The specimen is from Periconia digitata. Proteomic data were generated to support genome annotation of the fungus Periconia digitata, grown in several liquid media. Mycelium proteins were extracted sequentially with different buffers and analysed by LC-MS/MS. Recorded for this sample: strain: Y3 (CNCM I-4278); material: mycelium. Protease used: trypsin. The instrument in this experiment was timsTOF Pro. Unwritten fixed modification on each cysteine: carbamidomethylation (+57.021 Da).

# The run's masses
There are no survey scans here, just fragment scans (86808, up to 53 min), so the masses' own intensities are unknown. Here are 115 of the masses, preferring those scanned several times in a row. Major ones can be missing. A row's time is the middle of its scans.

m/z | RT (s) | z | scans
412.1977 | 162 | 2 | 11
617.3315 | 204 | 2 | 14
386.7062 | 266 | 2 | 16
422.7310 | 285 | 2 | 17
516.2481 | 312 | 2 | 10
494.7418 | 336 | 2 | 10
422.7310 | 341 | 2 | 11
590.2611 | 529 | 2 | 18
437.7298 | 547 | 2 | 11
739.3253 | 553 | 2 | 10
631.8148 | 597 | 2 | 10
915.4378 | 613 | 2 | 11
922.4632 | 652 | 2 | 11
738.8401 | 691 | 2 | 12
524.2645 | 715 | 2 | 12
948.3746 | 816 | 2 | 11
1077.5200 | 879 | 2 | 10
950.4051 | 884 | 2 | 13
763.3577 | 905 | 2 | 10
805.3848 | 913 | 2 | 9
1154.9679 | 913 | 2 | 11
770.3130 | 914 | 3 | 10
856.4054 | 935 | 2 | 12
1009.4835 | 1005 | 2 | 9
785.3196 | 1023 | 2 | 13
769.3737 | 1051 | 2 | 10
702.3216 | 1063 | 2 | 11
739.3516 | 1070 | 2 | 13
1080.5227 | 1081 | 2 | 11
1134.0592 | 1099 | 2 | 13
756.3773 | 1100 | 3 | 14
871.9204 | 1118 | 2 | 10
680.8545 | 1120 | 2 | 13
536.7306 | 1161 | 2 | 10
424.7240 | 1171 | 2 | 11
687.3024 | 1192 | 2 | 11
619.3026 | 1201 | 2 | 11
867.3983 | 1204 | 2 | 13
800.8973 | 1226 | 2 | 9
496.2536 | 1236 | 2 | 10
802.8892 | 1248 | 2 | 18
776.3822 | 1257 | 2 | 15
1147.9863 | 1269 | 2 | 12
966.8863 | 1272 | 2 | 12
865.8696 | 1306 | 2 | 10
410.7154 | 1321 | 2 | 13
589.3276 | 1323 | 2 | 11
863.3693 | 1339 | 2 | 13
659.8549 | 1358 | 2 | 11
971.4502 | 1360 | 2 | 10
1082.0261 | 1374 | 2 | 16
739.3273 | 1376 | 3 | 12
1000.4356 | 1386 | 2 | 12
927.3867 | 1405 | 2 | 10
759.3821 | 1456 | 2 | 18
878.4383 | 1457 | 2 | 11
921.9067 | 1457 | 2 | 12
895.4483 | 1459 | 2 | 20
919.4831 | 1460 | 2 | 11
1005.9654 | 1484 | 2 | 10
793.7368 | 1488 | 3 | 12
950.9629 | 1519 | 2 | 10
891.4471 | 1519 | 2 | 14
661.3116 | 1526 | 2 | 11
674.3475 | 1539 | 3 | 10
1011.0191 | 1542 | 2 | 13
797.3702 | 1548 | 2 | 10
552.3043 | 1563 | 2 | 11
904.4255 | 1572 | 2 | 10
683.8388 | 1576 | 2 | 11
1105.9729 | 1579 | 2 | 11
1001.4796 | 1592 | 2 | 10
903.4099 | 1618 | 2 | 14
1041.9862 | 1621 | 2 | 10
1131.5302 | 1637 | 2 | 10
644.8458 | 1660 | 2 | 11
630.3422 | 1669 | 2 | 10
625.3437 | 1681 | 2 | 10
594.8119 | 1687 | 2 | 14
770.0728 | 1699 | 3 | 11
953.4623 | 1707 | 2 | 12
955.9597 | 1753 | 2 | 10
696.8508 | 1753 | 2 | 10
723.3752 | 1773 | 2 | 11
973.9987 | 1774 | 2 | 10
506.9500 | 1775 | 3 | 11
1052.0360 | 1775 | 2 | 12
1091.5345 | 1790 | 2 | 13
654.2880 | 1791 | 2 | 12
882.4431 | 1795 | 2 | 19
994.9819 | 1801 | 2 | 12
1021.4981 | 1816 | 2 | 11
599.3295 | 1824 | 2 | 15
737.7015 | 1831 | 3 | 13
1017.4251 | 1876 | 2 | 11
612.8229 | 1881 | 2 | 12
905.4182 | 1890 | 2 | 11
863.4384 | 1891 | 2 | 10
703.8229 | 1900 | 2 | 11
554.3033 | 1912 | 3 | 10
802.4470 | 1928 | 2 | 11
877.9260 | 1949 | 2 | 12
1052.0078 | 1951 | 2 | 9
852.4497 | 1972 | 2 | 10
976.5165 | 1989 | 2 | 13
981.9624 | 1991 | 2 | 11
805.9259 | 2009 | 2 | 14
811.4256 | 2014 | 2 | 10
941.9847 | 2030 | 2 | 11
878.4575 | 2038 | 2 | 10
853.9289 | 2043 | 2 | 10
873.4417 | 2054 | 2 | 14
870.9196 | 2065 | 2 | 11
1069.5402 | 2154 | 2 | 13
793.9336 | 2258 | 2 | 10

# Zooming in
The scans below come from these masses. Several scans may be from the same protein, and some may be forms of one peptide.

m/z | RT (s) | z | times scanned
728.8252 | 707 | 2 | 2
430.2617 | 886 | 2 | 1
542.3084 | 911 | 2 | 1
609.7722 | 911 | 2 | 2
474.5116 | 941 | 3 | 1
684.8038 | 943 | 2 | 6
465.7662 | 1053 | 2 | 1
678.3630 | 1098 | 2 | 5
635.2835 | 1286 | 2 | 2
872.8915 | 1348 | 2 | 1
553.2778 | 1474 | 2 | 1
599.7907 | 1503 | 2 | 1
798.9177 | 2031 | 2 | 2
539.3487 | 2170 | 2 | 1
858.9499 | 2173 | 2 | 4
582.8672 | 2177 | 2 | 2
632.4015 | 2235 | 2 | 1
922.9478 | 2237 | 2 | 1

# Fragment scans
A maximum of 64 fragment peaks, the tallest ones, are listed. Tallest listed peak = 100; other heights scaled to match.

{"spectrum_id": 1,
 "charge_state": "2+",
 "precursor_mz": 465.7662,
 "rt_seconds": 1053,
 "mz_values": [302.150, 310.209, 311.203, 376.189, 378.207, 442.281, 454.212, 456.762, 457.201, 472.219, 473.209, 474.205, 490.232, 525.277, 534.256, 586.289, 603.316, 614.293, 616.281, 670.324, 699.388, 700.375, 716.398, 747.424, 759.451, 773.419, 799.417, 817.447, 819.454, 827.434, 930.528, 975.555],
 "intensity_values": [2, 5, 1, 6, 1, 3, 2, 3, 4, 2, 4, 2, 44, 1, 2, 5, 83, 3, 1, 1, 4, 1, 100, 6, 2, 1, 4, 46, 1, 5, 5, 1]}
Fragment annotation: 310.209 b3-H2O; 376.189 y4; 456.762 precursor-H2O 2+; 472.219 y5-H2O; 473.209 y5-NH3; 490.232 y5; 586.289 y6-NH3; 603.316 y6; 716.398 y7; 817.447 y8; 930.528 precursor
Rank 1: LTILNGSGR (confidence 99%)
Protein: ATP citrate synthase (PDIGIT_LOCUS505, A0A9W4XGA8)

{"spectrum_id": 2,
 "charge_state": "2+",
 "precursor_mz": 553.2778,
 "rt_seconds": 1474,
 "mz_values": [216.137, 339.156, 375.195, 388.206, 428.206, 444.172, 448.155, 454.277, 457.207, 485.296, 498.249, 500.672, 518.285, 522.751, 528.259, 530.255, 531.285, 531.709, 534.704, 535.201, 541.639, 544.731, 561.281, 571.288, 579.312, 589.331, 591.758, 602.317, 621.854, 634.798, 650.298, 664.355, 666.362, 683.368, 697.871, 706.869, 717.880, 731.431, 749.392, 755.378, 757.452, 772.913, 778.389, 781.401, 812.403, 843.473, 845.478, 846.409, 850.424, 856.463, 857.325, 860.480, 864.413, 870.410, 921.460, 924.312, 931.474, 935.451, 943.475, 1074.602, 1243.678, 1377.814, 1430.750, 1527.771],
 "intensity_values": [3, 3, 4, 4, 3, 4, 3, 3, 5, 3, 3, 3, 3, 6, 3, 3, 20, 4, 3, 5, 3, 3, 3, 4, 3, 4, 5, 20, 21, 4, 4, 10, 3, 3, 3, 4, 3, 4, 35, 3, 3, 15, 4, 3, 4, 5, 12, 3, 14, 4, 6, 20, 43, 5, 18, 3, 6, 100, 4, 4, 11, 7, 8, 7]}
Fragment annotation: 375.195 y6 2+; 531.285 y4; 602.317 y5; 749.392 y6; 846.409 y7-H2O; 864.413 y7; 935.451 y8
Rank 1: AVADFAELNR (confidence 99%)
Protein: ABC transporter domain-containing protein (PDIGIT_LOCUS2611, A0A9W4XLM2)

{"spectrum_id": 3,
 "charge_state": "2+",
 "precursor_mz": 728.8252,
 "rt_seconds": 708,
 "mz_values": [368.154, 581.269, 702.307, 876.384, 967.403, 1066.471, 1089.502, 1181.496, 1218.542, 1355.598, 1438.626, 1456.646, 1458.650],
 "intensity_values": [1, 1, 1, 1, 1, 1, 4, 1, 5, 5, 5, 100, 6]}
Fragment annotation: 368.154 b3; 581.269 b6; 876.384 y8; 967.403 b10; 1066.471 b11; 1089.502 y11; 1181.496 b12; 1218.542 y12; 1355.598 y13; 1456.646 precursor
Rank 1: THEGGVDVGDVDEK (confidence 99%)
Protein: ATP citrate synthase (PDIGIT_LOCUS505, A0A9W4XGA8)

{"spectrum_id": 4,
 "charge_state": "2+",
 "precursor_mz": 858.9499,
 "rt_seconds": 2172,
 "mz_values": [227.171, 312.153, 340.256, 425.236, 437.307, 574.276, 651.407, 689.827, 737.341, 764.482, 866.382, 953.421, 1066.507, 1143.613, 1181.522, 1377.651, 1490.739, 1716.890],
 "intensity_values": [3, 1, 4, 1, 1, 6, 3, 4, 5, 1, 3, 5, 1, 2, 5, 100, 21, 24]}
Fragment annotation: 227.171 b2; 312.153 internal PVD; 340.256 b3; 425.236 internal IPVD; 437.307 b4; 574.276 y5; 651.407 b6; 737.341 y6; 764.482 b7; 866.382 y7; 953.421 y8; 1066.507 y9; 1143.613 b10; 1181.522 y10; 1377.651 y12; 1490.739 y13; 1716.890 precursor
Rank 1: LLIPVDLSEYPSNEK (confidence 99%)
Protein: ATP citrate synthase (PDIGIT_LOCUS505, A0A9W4XGA8)

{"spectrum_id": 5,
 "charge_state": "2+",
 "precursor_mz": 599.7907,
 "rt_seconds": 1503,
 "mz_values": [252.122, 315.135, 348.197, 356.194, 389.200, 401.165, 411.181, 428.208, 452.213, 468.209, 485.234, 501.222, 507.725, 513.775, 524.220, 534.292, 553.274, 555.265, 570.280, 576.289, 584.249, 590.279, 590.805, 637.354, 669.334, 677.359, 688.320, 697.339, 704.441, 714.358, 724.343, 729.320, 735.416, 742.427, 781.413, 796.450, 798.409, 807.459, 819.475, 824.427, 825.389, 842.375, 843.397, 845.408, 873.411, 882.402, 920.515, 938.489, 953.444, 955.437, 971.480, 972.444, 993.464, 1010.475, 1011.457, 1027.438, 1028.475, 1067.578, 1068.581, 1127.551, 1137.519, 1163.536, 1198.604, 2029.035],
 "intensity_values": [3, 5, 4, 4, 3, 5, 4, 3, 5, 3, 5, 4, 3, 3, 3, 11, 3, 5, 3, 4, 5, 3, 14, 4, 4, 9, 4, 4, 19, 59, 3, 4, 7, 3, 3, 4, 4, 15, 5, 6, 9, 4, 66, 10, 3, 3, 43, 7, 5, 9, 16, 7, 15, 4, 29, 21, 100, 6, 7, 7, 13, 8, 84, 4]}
Fragment annotation: 356.194 b4; 401.165 y3; 468.209 b5-NH3; 485.234 b5; 555.265 y10-H2O 2+; 584.249 y5-NH3; 697.339 y6-NH3; 714.358 y6; 781.413 b8-NH3; 825.389 y7-H2O; 843.397 y7; 953.444 y8-H2O; 971.480 y8; 1010.475 y9-H2O; 1011.457 y9-NH3; 1028.475 y9; 1127.551 y10
Rank 1: AVGQELSLNMH (confidence 99%)
Protein: ATP citrate synthase (PDIGIT_LOCUS505, A0A9W4XGA8)

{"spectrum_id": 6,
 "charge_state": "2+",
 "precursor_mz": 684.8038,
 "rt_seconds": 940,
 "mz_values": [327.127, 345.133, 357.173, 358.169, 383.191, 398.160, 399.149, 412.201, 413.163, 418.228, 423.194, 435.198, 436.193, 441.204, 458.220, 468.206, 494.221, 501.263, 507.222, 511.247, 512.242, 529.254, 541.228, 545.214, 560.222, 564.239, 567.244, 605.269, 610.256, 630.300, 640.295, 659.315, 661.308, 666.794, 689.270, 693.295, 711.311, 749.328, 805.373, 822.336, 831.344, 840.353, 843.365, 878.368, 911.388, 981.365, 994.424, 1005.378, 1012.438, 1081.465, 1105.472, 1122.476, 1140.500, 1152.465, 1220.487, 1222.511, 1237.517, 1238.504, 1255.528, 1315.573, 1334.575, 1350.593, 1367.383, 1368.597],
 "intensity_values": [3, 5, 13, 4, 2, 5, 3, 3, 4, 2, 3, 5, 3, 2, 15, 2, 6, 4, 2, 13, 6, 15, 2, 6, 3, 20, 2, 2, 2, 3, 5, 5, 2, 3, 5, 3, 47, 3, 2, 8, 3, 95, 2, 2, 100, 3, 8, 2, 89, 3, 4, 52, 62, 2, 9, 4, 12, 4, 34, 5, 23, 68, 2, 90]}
Fragment annotation: 357.173 b3; 435.198 y4; 441.204 b4-NH3; 458.220 b4; 501.263 a5; 511.247 b5-H2O; 512.242 b5-NH3; 529.254 b5; 564.239 y5; 640.295 b6-H2O; 693.295 y6-H2O; 711.311 y6; 805.373 b7; 822.336 y7-H2O; 840.353 y7; 911.388 y8; 994.424 y9-H2O; 1012.438 y9; 1122.476 y10-H2O; 1140.500 y10; 1222.511 b11; 1237.517 y11-H2O; 1238.504 y11-NH3; 1255.528 y11; 1368.597 precursor
Rank 1: IDQTAEFECGAK (confidence 99%)
Protein: ATP citrate synthase (PDIGIT_LOCUS505, A0A9W4XGA8)

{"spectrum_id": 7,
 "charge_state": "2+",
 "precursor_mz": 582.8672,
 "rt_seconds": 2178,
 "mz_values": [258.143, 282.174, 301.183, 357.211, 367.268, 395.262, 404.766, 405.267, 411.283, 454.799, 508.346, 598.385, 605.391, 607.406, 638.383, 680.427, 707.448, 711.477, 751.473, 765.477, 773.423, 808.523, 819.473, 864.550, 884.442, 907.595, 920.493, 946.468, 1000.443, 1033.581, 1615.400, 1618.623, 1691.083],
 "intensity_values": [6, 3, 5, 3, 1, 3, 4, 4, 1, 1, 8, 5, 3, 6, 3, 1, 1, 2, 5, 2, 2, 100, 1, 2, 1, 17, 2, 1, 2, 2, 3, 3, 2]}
Fragment annotation: 258.143 b3; 301.183 y3; 357.211 b4; 395.262 internal PLAL; 404.766 y8 2+; 405.267 y8 2+ M+1; 508.346 internal PLALI; 598.385 y6; 638.383 b7; 711.477 y7; 751.473 b8; 808.523 y8; 864.550 b9; 907.595 y9
Rank 1: SGIVPLALIPGK (confidence 99%)
Protein: ATP citrate synthase (PDIGIT_LOCUS505, A0A9W4XGA8)

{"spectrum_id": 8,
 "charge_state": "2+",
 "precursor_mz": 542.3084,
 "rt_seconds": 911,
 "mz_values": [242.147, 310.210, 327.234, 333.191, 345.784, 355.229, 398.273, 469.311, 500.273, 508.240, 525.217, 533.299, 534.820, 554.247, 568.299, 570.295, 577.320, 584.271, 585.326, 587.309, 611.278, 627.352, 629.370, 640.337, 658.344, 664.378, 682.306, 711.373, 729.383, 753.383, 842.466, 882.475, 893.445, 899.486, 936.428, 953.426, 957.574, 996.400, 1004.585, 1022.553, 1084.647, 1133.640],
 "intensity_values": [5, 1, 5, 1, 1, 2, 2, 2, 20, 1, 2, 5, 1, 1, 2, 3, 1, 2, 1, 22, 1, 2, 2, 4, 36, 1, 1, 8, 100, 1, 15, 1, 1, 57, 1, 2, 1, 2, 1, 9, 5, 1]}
Fragment annotation: 242.147 b3; 327.234 a4; 355.229 b4; 500.273 y5; 533.299 precursor-H2O 2+; 587.309 y6; 640.337 y7-H2O; 658.344 y7; 711.373 y8-H2O; 729.383 y8; 842.466 y9; 899.486 y10
Rank 1: ALGIAASPAQGK (confidence 99%)
Protein: ATP citrate synthase (PDIGIT_LOCUS505, A0A9W4XGA8)

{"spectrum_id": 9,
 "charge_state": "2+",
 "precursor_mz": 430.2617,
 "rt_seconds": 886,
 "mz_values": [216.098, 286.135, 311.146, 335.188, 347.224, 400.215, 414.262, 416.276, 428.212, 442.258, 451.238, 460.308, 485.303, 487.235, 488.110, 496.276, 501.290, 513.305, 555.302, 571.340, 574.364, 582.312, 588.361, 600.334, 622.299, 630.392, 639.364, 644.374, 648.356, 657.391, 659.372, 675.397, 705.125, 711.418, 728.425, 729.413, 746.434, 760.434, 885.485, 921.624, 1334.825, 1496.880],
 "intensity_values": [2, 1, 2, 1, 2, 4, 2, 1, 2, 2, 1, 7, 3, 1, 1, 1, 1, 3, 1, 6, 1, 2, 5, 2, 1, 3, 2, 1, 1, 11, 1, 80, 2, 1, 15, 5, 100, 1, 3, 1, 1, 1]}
Fragment annotation: 347.224 y3; 400.215 b4; 442.258 internal SQLL; 460.308 y4; 496.276 b5-NH3; 571.340 y5-NH3; 588.361 y5; 657.391 y6-H2O; 675.397 y6; 728.425 y7-H2O; 729.413 y7-NH3; 746.434 y7
Rank 1: IASQLLSK (confidence 99%)
Protein: ATP citrate synthase (PDIGIT_LOCUS505, A0A9W4XGA8)

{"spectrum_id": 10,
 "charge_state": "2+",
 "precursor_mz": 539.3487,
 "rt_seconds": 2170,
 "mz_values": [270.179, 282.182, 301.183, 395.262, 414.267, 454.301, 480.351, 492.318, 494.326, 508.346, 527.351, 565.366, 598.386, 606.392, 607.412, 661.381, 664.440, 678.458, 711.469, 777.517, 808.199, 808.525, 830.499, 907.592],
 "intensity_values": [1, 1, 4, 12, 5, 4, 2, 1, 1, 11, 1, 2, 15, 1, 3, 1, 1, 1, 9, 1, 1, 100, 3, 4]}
Relative to scan 7, the neutral mass is about 87.04 Da lighter. Shared peaks include scan 7's y3, y6, y7, y8 and y9. Moved by the same mass: that scan's b4 to 270.179 (b3 here), b8 to 664.440 (b7 here), b9 to 777.517 (b8 here).
Fragment annotation: 270.179 b3; 301.183 y3; 395.262 internal PLAL; 414.267 y4; 454.301 y9 2+; 508.346 internal PLALI; 527.351 y5; 598.386 y6; 664.440 b7; 711.469 y7; 777.517 b8; 808.525 y8; 907.592 y9
Rank 1: GIVPLALIPGK (confidence 99%)
Protein: ATP citrate synthase (PDIGIT_LOCUS505, A0A9W4XGA8)

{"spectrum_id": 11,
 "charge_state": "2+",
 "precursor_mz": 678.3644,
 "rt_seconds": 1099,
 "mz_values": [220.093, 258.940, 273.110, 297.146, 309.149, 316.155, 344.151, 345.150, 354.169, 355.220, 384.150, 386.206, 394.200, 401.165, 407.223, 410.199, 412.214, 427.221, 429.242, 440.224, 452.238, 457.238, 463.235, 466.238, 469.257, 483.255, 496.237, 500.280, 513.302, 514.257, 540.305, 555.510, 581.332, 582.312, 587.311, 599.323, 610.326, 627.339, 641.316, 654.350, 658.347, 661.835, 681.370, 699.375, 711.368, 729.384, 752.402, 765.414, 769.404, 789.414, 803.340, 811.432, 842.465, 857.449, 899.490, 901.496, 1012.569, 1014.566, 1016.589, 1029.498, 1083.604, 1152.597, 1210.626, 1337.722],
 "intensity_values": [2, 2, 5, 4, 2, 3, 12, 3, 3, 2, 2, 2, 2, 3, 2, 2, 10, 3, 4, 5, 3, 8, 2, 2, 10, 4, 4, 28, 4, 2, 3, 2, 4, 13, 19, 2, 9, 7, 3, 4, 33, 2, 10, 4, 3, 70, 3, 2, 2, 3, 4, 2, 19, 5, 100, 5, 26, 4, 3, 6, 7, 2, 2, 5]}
Compared with scan 8, this peptide measures about 272.11 Da heavier. Recurring here: that scan's y5, y6, y7, y8, y9 and y10. Shifted by that mass: scan 8's b3 to 514.257 (b6 here), b4 to 627.339 (b7 here).
Fragment annotation: 344.151 b4; 386.206 y4-NH3; 429.242 a5; 457.238 b5; 483.255 y5-NH3; 500.280 y5; 514.257 b6; 587.311 y6; 599.323 y13 2+; 627.339 b7; 641.316 y7-NH3; 658.347 y7; 711.368 y8-H2O; 729.384 y8; 769.404 b9; 842.465 y9; 899.490 y10; 1012.569 y11; 1083.604 y12; 1152.597 b13
Rank 1: SANALGIAASPAQGK (confidence 98%)
Protein: ATP citrate synthase (PDIGIT_LOCUS505, A0A9W4XGA8)

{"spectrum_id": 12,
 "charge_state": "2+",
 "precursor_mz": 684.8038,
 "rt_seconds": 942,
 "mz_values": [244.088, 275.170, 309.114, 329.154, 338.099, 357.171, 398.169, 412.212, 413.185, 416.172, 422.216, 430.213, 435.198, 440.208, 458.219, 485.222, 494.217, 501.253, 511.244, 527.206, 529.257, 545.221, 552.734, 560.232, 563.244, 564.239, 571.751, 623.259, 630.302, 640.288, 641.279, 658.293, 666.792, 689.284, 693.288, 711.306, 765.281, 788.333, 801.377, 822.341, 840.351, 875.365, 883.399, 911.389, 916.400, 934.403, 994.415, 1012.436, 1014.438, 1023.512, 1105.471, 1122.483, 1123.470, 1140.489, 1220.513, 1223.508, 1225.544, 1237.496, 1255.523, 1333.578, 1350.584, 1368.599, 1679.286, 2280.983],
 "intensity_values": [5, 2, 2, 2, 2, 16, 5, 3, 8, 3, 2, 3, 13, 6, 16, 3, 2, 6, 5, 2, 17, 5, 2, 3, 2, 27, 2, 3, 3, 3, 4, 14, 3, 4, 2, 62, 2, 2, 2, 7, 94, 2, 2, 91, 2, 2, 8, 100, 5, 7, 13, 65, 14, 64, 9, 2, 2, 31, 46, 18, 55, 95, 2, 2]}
The same precursor as scan 6 and at about the same time. The peaks in common include scan 6's y4, y5, y6, y7, y8, y9, y10 and y11.
Fragment annotation: 275.170 y3; 357.171 b3; 416.172 internal DQTA; 435.198 y4; 440.208 b4-H2O; 458.219 b4; 511.244 b5-H2O; 529.257 b5; 564.239 y5; 630.302 a6; 640.288 b6-H2O; 641.279 b6-NH3; 658.293 b6; 693.288 y6-H2O; 711.306 y6; 788.333 b7-NH3; 822.341 y7-H2O; 840.351 y7; 911.389 y8; 916.400 b8-H2O; 934.403 b8; 994.415 y9-H2O; 1012.436 y9; 1122.483 y10-H2O; 1123.470 y10-NH3; 1140.489 y10; 1237.496 y11-H2O; 1255.523 y11; 1368.599 precursor
Rank 1: IDQTAEFECGAK (confidence 99%)
Protein: ATP citrate synthase (PDIGIT_LOCUS505, A0A9W4XGA8)

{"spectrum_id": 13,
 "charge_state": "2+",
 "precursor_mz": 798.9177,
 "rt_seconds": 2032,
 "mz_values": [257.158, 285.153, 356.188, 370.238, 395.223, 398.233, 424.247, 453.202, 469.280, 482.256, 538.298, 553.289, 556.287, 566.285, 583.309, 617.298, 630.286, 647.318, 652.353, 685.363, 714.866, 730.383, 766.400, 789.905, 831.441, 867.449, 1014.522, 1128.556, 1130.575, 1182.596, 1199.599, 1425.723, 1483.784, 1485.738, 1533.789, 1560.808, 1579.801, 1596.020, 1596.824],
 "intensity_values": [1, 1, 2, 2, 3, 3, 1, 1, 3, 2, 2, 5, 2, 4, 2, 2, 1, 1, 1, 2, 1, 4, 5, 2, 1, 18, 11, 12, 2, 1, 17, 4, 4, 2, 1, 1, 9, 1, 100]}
Fragment annotation: 257.158 a4; 285.153 b4; 356.188 internal GIAN; 395.223 y3; 398.233 b5; 469.280 b6; 482.256 y4; 553.289 y5; 566.285 b7-NH3; 583.309 b7; 652.353 y6; 685.363 y13 2+; 730.383 b8; 766.400 y7; 789.905 precursor-H2O 2+; 831.441 b9; 867.449 y8; 1014.522 y9; 1128.556 y10; 1182.596 y11-NH3; 1199.599 y11; 1596.824 precursor
Rank 1: IGGGIANFTNVASTFK (confidence 99%)
Protein: ATP citrate synthase (PDIGIT_LOCUS505, A0A9W4XGA8)

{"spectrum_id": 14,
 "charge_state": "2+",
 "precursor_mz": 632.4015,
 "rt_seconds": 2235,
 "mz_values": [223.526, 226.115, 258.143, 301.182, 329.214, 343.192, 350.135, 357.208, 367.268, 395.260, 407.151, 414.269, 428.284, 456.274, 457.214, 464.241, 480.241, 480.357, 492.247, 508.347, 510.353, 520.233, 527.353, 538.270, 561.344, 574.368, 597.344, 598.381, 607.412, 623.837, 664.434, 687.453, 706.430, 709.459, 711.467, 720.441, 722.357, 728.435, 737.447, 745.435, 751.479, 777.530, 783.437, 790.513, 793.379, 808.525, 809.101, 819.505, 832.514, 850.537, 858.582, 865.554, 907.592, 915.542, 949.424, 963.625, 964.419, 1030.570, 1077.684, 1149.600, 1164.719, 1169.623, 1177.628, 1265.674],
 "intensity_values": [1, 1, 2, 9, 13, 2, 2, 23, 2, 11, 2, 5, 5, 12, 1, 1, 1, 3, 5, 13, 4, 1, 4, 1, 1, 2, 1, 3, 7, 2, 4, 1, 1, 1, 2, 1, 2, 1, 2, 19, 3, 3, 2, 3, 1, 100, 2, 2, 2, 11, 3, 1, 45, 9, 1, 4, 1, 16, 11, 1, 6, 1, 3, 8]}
Relative to scan 7, the neutral mass is about 99.07 Da heavier. Shared peaks include scan 7's y3, y6, y7, y8 and y9. Moved by the same mass: scan 7's b3 to 357.208 (b4 here), b4 to 456.274 (b5 here), b7 to 737.447 (b8 here), b8 to 850.537 (b9 here), b9 to 963.625 (b10 here).
Fragment annotation: 226.115 b3-H2O; 258.143 internal SGI; 301.182 y3; 329.214 a4; 357.208 b4; 395.260 internal PLAL; 414.269 y4; 428.284 a5; 456.274 b5; 508.347 internal PLALI; 527.353 y5; 574.368 y12-NH3 2+; 598.381 y6; 711.467 y7; 737.447 b8; 808.525 y8; 832.514 b9-H2O; 850.537 b9; 907.592 y9; 963.625 b10; 1077.684 y11; 1164.719 y12
Rank 1: VSGIVPLALIPGK (confidence 99%)
Protein: ATP citrate synthase (PDIGIT_LOCUS505, A0A9W4XGA8)

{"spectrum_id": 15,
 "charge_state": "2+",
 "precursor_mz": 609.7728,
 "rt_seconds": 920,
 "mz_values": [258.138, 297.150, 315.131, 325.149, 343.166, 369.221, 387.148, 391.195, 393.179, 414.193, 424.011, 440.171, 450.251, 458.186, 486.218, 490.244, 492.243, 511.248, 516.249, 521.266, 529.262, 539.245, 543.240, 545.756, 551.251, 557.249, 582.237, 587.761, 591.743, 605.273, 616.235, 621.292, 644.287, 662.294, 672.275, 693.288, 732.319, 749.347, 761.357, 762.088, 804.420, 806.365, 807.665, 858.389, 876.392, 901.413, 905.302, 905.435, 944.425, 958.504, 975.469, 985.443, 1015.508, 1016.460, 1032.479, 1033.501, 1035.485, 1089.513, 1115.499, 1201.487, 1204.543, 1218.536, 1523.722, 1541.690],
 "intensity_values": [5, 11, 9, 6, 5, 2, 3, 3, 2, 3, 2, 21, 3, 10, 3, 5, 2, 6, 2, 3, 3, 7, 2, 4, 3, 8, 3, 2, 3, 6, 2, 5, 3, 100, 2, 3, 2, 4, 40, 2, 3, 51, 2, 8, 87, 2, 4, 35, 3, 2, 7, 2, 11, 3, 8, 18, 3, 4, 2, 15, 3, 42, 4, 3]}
Compared with scan 3, the neutral mass is about 238.10 Da lighter. Shared peaks include that scan's y8 and y11. Shifted by that mass: that scan's b6 to 343.166 (b4 here).
Fragment annotation: 325.149 b4-H2O; 343.166 b4; 387.148 internal DVGD; 440.171 b5-H2O; 458.186 b5; 490.244 y4; 529.262 a6; 539.245 b6-H2O; 557.249 b6; 605.273 y5; 644.287 y6-H2O; 662.294 y6; 761.357 y7; 858.389 y8-H2O; 876.392 y8; 975.469 y9; 1032.479 y10; 1089.513 y11; 1218.536 precursor
Rank 1: EGGVDVGDVDEK (confidence 99%)
Protein: ATP citrate synthase (PDIGIT_LOCUS505, A0A9W4XGA8)

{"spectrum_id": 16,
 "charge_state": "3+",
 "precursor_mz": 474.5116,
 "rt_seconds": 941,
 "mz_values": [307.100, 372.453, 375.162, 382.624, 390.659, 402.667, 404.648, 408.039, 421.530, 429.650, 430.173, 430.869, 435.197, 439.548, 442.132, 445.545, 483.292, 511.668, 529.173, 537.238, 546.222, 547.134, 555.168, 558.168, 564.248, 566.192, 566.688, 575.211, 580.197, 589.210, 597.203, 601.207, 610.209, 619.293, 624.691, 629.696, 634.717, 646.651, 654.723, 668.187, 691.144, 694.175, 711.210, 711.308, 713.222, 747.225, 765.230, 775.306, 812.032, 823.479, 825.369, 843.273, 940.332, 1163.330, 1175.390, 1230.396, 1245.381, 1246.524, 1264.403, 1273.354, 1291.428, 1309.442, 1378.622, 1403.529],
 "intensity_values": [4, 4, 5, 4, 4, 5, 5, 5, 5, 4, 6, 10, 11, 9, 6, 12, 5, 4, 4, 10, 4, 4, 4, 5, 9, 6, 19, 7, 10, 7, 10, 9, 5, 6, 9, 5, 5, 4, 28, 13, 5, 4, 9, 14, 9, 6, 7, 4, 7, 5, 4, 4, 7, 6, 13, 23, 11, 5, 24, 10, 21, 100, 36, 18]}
Fragment annotation: 435.197 y4; 546.222 y5-H2O; 564.248 y5; 597.203 y10 2+; 654.723 y11 2+; 694.175 b6-NH3; 711.210 b6; 711.308 y6; 1175.390 y10-H2O
Rank 1: IDQTAEFECGAK + an iron(III) ion in place of three protons (+52.911 Da) (site open) (confidence 40%)
Protein: ATP citrate synthase (PDIGIT_LOCUS505, A0A9W4XGA8), if the peptide is right

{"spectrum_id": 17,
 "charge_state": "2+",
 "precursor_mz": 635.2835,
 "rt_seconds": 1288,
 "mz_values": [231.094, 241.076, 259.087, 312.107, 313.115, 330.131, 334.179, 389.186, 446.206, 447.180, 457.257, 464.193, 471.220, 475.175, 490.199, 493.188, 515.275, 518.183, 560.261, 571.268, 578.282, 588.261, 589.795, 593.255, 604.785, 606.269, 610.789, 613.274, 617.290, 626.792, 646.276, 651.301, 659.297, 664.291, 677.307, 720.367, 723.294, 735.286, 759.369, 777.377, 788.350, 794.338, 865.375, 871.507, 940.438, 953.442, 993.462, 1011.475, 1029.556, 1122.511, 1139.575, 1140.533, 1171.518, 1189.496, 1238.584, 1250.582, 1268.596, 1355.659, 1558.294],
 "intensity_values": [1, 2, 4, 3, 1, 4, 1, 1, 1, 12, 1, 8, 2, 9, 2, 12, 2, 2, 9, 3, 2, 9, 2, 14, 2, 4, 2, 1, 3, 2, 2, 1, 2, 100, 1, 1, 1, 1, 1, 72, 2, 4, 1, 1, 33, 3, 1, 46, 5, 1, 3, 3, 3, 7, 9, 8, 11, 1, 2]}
Fragment annotation: 231.094 a2; 241.076 b2-H2O; 259.087 b2; 330.131 b3; 389.186 y7 2+; 446.206 y4-H2O; 447.180 y4-NH3; 475.175 b4-H2O; 493.188 b4; 578.282 a5; 588.261 b5-H2O; 593.255 y5; 606.269 b5; 646.276 y6-H2O; 659.297 b6-H2O; 664.291 y6; 677.307 b6; 759.369 y7-H2O; 777.377 y7; 788.350 b7-H2O; 940.438 y8; 993.462 y9-H2O; 1011.475 y9; 1122.511 y10-H2O; 1140.533 y10
Rank 1: EEAYIAEMDAK (confidence 99%)
Protein: ATP citrate synthase (PDIGIT_LOCUS505, A0A9W4XGA8)

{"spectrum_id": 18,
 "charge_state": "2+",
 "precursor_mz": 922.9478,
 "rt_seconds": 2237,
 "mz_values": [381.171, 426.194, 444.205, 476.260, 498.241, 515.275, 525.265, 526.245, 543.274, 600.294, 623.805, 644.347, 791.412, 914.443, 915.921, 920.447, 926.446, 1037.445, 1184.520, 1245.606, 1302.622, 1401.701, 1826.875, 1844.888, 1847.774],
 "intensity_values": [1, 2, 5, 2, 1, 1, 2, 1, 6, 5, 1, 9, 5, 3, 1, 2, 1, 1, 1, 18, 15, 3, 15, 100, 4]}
Fragment annotation: 426.194 b4-H2O; 444.205 b4; 476.260 y4; 515.275 a5; 525.265 b5-H2O; 526.245 y9 2+; 543.274 b5; 600.294 b6; 644.347 y6; 791.412 y7; 914.443 precursor-NH3 2+; 920.447 y8; 1037.445 b10-NH3; 1184.520 b11-NH3; 1245.606 y11; 1302.622 y12; 1401.701 y13; 1844.888 precursor
Rank 1: QTVDVGPPMEFPAPFGR (confidence 99%)
Protein: ATP citrate synthase (PDIGIT_LOCUS505, A0A9W4XGA8)

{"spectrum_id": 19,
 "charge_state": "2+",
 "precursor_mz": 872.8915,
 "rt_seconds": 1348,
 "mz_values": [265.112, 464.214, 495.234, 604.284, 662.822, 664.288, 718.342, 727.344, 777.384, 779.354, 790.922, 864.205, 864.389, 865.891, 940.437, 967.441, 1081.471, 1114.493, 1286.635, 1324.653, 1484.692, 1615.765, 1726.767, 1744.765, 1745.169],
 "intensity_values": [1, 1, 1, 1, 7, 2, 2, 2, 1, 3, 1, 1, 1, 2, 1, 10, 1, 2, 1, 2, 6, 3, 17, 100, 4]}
Compared with scan 17, the neutral mass is about 475.22 Da heavier. Shared peaks include that scan's y6, y7 and y8. Moved by the same mass: that scan's b5 to 1081.471 (b9 here), y10 to 1615.765 (y14 here).
Fragment annotation: 464.214 y4; 664.288 y6; 777.384 y7; 864.389 precursor-NH3 2+; 940.437 y8; 1081.471 b9; 1484.692 y13; 1615.765 y14; 1744.765 precursor
Rank 1: EMSKEEAYIAEMDAK (confidence 90%)
Protein: ATP citrate synthase (PDIGIT_LOCUS505, A0A9W4XGA8)

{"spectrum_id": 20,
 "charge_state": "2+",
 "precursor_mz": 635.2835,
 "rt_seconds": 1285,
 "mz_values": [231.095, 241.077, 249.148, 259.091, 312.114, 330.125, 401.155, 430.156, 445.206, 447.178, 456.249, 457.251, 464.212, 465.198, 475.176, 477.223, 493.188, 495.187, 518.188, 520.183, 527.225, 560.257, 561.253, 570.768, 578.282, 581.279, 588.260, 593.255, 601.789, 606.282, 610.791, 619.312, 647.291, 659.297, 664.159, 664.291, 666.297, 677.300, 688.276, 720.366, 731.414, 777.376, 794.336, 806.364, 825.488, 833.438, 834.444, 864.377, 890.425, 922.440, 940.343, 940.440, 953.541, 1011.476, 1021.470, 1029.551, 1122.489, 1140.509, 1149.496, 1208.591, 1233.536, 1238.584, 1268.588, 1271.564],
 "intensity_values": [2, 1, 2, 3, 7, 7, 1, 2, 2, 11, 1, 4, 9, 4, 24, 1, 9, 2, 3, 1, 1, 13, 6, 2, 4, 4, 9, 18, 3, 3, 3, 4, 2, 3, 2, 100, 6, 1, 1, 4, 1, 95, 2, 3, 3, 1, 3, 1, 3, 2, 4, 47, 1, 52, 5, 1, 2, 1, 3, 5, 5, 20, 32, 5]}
The same precursor as scan 17 and at about the same time. Recurring here: scan 17's b5, b6, y5, y6, y7, y8, y9 and y10.
Fragment annotation: 231.095 a2; 241.077 b2-H2O; 259.091 b2; 312.114 b3-H2O; 330.125 b3; 445.206 internal IAEM; 464.212 y4; 465.198 a4; 475.176 b4-H2O; 493.188 b4; 570.768 y10 2+; 578.282 a5; 588.260 b5-H2O; 593.255 y5; 606.282 b5; 659.297 b6-H2O; 664.291 y6; 677.300 b6; 777.376 y7; 806.364 b7; 922.440 y8-H2O; 940.440 y8; 1011.476 y9; 1122.489 y10-H2O; 1140.509 y10
Rank 1: EEAYIAEMDAK (confidence 99%)
Protein: ATP citrate synthase (PDIGIT_LOCUS505, A0A9W4XGA8)

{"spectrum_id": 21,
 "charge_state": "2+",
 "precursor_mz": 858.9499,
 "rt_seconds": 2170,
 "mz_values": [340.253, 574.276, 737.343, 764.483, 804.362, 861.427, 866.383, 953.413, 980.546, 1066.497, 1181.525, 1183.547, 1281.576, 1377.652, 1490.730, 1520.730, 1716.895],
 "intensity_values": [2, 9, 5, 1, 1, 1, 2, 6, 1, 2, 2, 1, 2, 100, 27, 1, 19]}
Same precursor as scan 4 and at about the same time. Recurring here: that scan's y5, y6, y7, y8, y9, y10, y12 and y13.
Fragment annotation: 340.253 b3; 574.276 y5; 737.343 y6; 764.483 b7; 866.383 y7; 953.413 y8; 980.546 b9; 1066.497 y9; 1181.525 y10; 1377.652 y12; 1490.730 y13; 1716.895 precursor
Rank 1: LLIPVDLSEYPSNEK (confidence 99%)
Protein: ATP citrate synthase (PDIGIT_LOCUS505, A0A9W4XGA8)

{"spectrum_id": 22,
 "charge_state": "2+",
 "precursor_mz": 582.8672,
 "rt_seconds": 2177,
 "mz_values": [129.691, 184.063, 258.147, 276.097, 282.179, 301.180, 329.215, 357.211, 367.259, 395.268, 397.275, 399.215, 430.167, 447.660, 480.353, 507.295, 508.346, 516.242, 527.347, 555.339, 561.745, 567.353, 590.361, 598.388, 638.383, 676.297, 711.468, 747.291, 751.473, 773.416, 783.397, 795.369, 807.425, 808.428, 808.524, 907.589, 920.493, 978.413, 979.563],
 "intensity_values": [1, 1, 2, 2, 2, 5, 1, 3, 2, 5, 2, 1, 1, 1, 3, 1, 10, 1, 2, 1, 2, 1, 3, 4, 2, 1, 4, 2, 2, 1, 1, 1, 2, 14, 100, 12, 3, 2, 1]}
The same precursor as scan 7 and at about the same time. The peaks in common include that scan's b4, b7, b8, y3, y6, y7, y8 and y9.
Fragment annotation: 258.147 b3; 282.179 internal PLA; 301.180 y3; 329.215 a4; 357.211 b4; 508.346 internal PLALI; 527.347 y5; 567.353 b6; 598.388 y6; 638.383 b7; 711.468 y7; 751.473 b8; 808.524 y8; 907.589 y9
Rank 1: SGIVPLALIPGK (confidence 99%)
Protein: ATP citrate synthase (PDIGIT_LOCUS505, A0A9W4XGA8)

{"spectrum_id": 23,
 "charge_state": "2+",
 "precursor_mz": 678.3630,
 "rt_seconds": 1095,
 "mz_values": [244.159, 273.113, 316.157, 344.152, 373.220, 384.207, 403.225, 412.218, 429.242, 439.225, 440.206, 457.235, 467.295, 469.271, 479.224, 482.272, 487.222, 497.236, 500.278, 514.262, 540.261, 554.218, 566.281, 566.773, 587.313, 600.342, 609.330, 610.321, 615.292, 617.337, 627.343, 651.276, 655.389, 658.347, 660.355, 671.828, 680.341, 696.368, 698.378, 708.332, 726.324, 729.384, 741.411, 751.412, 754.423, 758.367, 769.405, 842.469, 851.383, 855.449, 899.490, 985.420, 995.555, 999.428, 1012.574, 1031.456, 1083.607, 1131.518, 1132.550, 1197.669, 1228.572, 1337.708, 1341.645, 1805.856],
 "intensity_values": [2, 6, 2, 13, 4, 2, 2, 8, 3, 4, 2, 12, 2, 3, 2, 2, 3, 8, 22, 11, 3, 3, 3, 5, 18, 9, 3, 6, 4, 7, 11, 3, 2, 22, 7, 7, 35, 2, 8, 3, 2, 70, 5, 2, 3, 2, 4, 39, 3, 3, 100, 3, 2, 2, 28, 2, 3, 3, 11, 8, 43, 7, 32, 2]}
Same precursor as scan 11 and at about the same time. Recurring here: scan 11's y5, y6, y7, y8, y9, y10, y11 and y12.
Fragment annotation: 273.113 b3; 316.157 a4; 344.152 b4; 403.225 y4; 429.242 a5; 439.225 b5-H2O; 440.206 b5-NH3; 457.235 b5; 497.236 b6-NH3; 500.278 y5; 514.262 b6; 587.313 y6; 609.330 b7-H2O; 610.321 b7-NH3; 627.343 b7; 658.347 y7; 698.378 b8; 729.384 y8; 751.412 b9-H2O; 769.405 b9; 842.469 y9; 899.490 y10; 995.555 y11-NH3; 1012.574 y11; 1083.607 y12; 1197.669 y13
Rank 1: SANALGIAASPAQGK (confidence 99%)
Protein: ATP citrate synthase (PDIGIT_LOCUS505, A0A9W4XGA8)

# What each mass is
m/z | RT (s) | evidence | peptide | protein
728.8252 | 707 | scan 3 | THEGGVDVGDVDEK | ATP citrate synthase (A0A9W4XGA8)
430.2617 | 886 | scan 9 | IASQLLSK | ATP citrate synthase (A0A9W4XGA8)
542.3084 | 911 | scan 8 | ALGIAASPAQGK | ATP citrate synthase (A0A9W4XGA8)
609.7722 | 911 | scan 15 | EGGVDVGDVDEK | ATP citrate synthase (A0A9W4XGA8)
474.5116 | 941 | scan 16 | IDQTAEFECGAK, carrying an iron(III) ion in place of three protons (+52.911 Da) at an undetermined site (only a guess) | ATP citrate synthase (A0A9W4XGA8), if the peptide is right
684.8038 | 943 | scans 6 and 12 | IDQTAEFECGAK | ATP citrate synthase (A0A9W4XGA8)
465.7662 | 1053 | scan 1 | LTILNGSGR | ATP citrate synthase (A0A9W4XGA8)
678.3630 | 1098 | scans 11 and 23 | SANALGIAASPAQGK | ATP citrate synthase (A0A9W4XGA8)
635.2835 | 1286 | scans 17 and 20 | EEAYIAEMDAK | ATP citrate synthase (A0A9W4XGA8)
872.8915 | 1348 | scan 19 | EMSKEEAYIAEMDAK | ATP citrate synthase (A0A9W4XGA8)
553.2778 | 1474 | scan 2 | AVADFAELNR | ABC transporter domain-containing protein (A0A9W4XLM2)
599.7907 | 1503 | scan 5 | AVGQELSLNMH | ATP citrate synthase (A0A9W4XGA8)
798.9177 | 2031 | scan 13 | IGGGIANFTNVASTFK | ATP citrate synthase (A0A9W4XGA8)
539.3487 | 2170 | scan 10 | GIVPLALIPGK | ATP citrate synthase (A0A9W4XGA8)
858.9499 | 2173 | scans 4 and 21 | LLIPVDLSEYPSNEK | ATP citrate synthase (A0A9W4XGA8)
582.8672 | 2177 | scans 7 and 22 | SGIVPLALIPGK | ATP citrate synthase (A0A9W4XGA8)
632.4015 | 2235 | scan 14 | VSGIVPLALIPGK | ATP citrate synthase (A0A9W4XGA8)
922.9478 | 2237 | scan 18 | QTVDVGPPMEFPAPFGR | ATP citrate synthase (A0A9W4XGA8)

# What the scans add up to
- Scans 1, 3, 4, 5, 6, 7, 8, 9, 10, 11, 12, 13, 14, 15, 17, 18, 19, 20, 21, 22 and 23: 16 peptides of ATP citrate synthase (PDIGIT_LOCUS505, A0A9W4XGA8). These scans cover residues 357-370, 374-396, 451-462, 468-514, 521-529, 596-611, 649-659 and 667-679 of its 688 residues. Scan 16 may belong here too.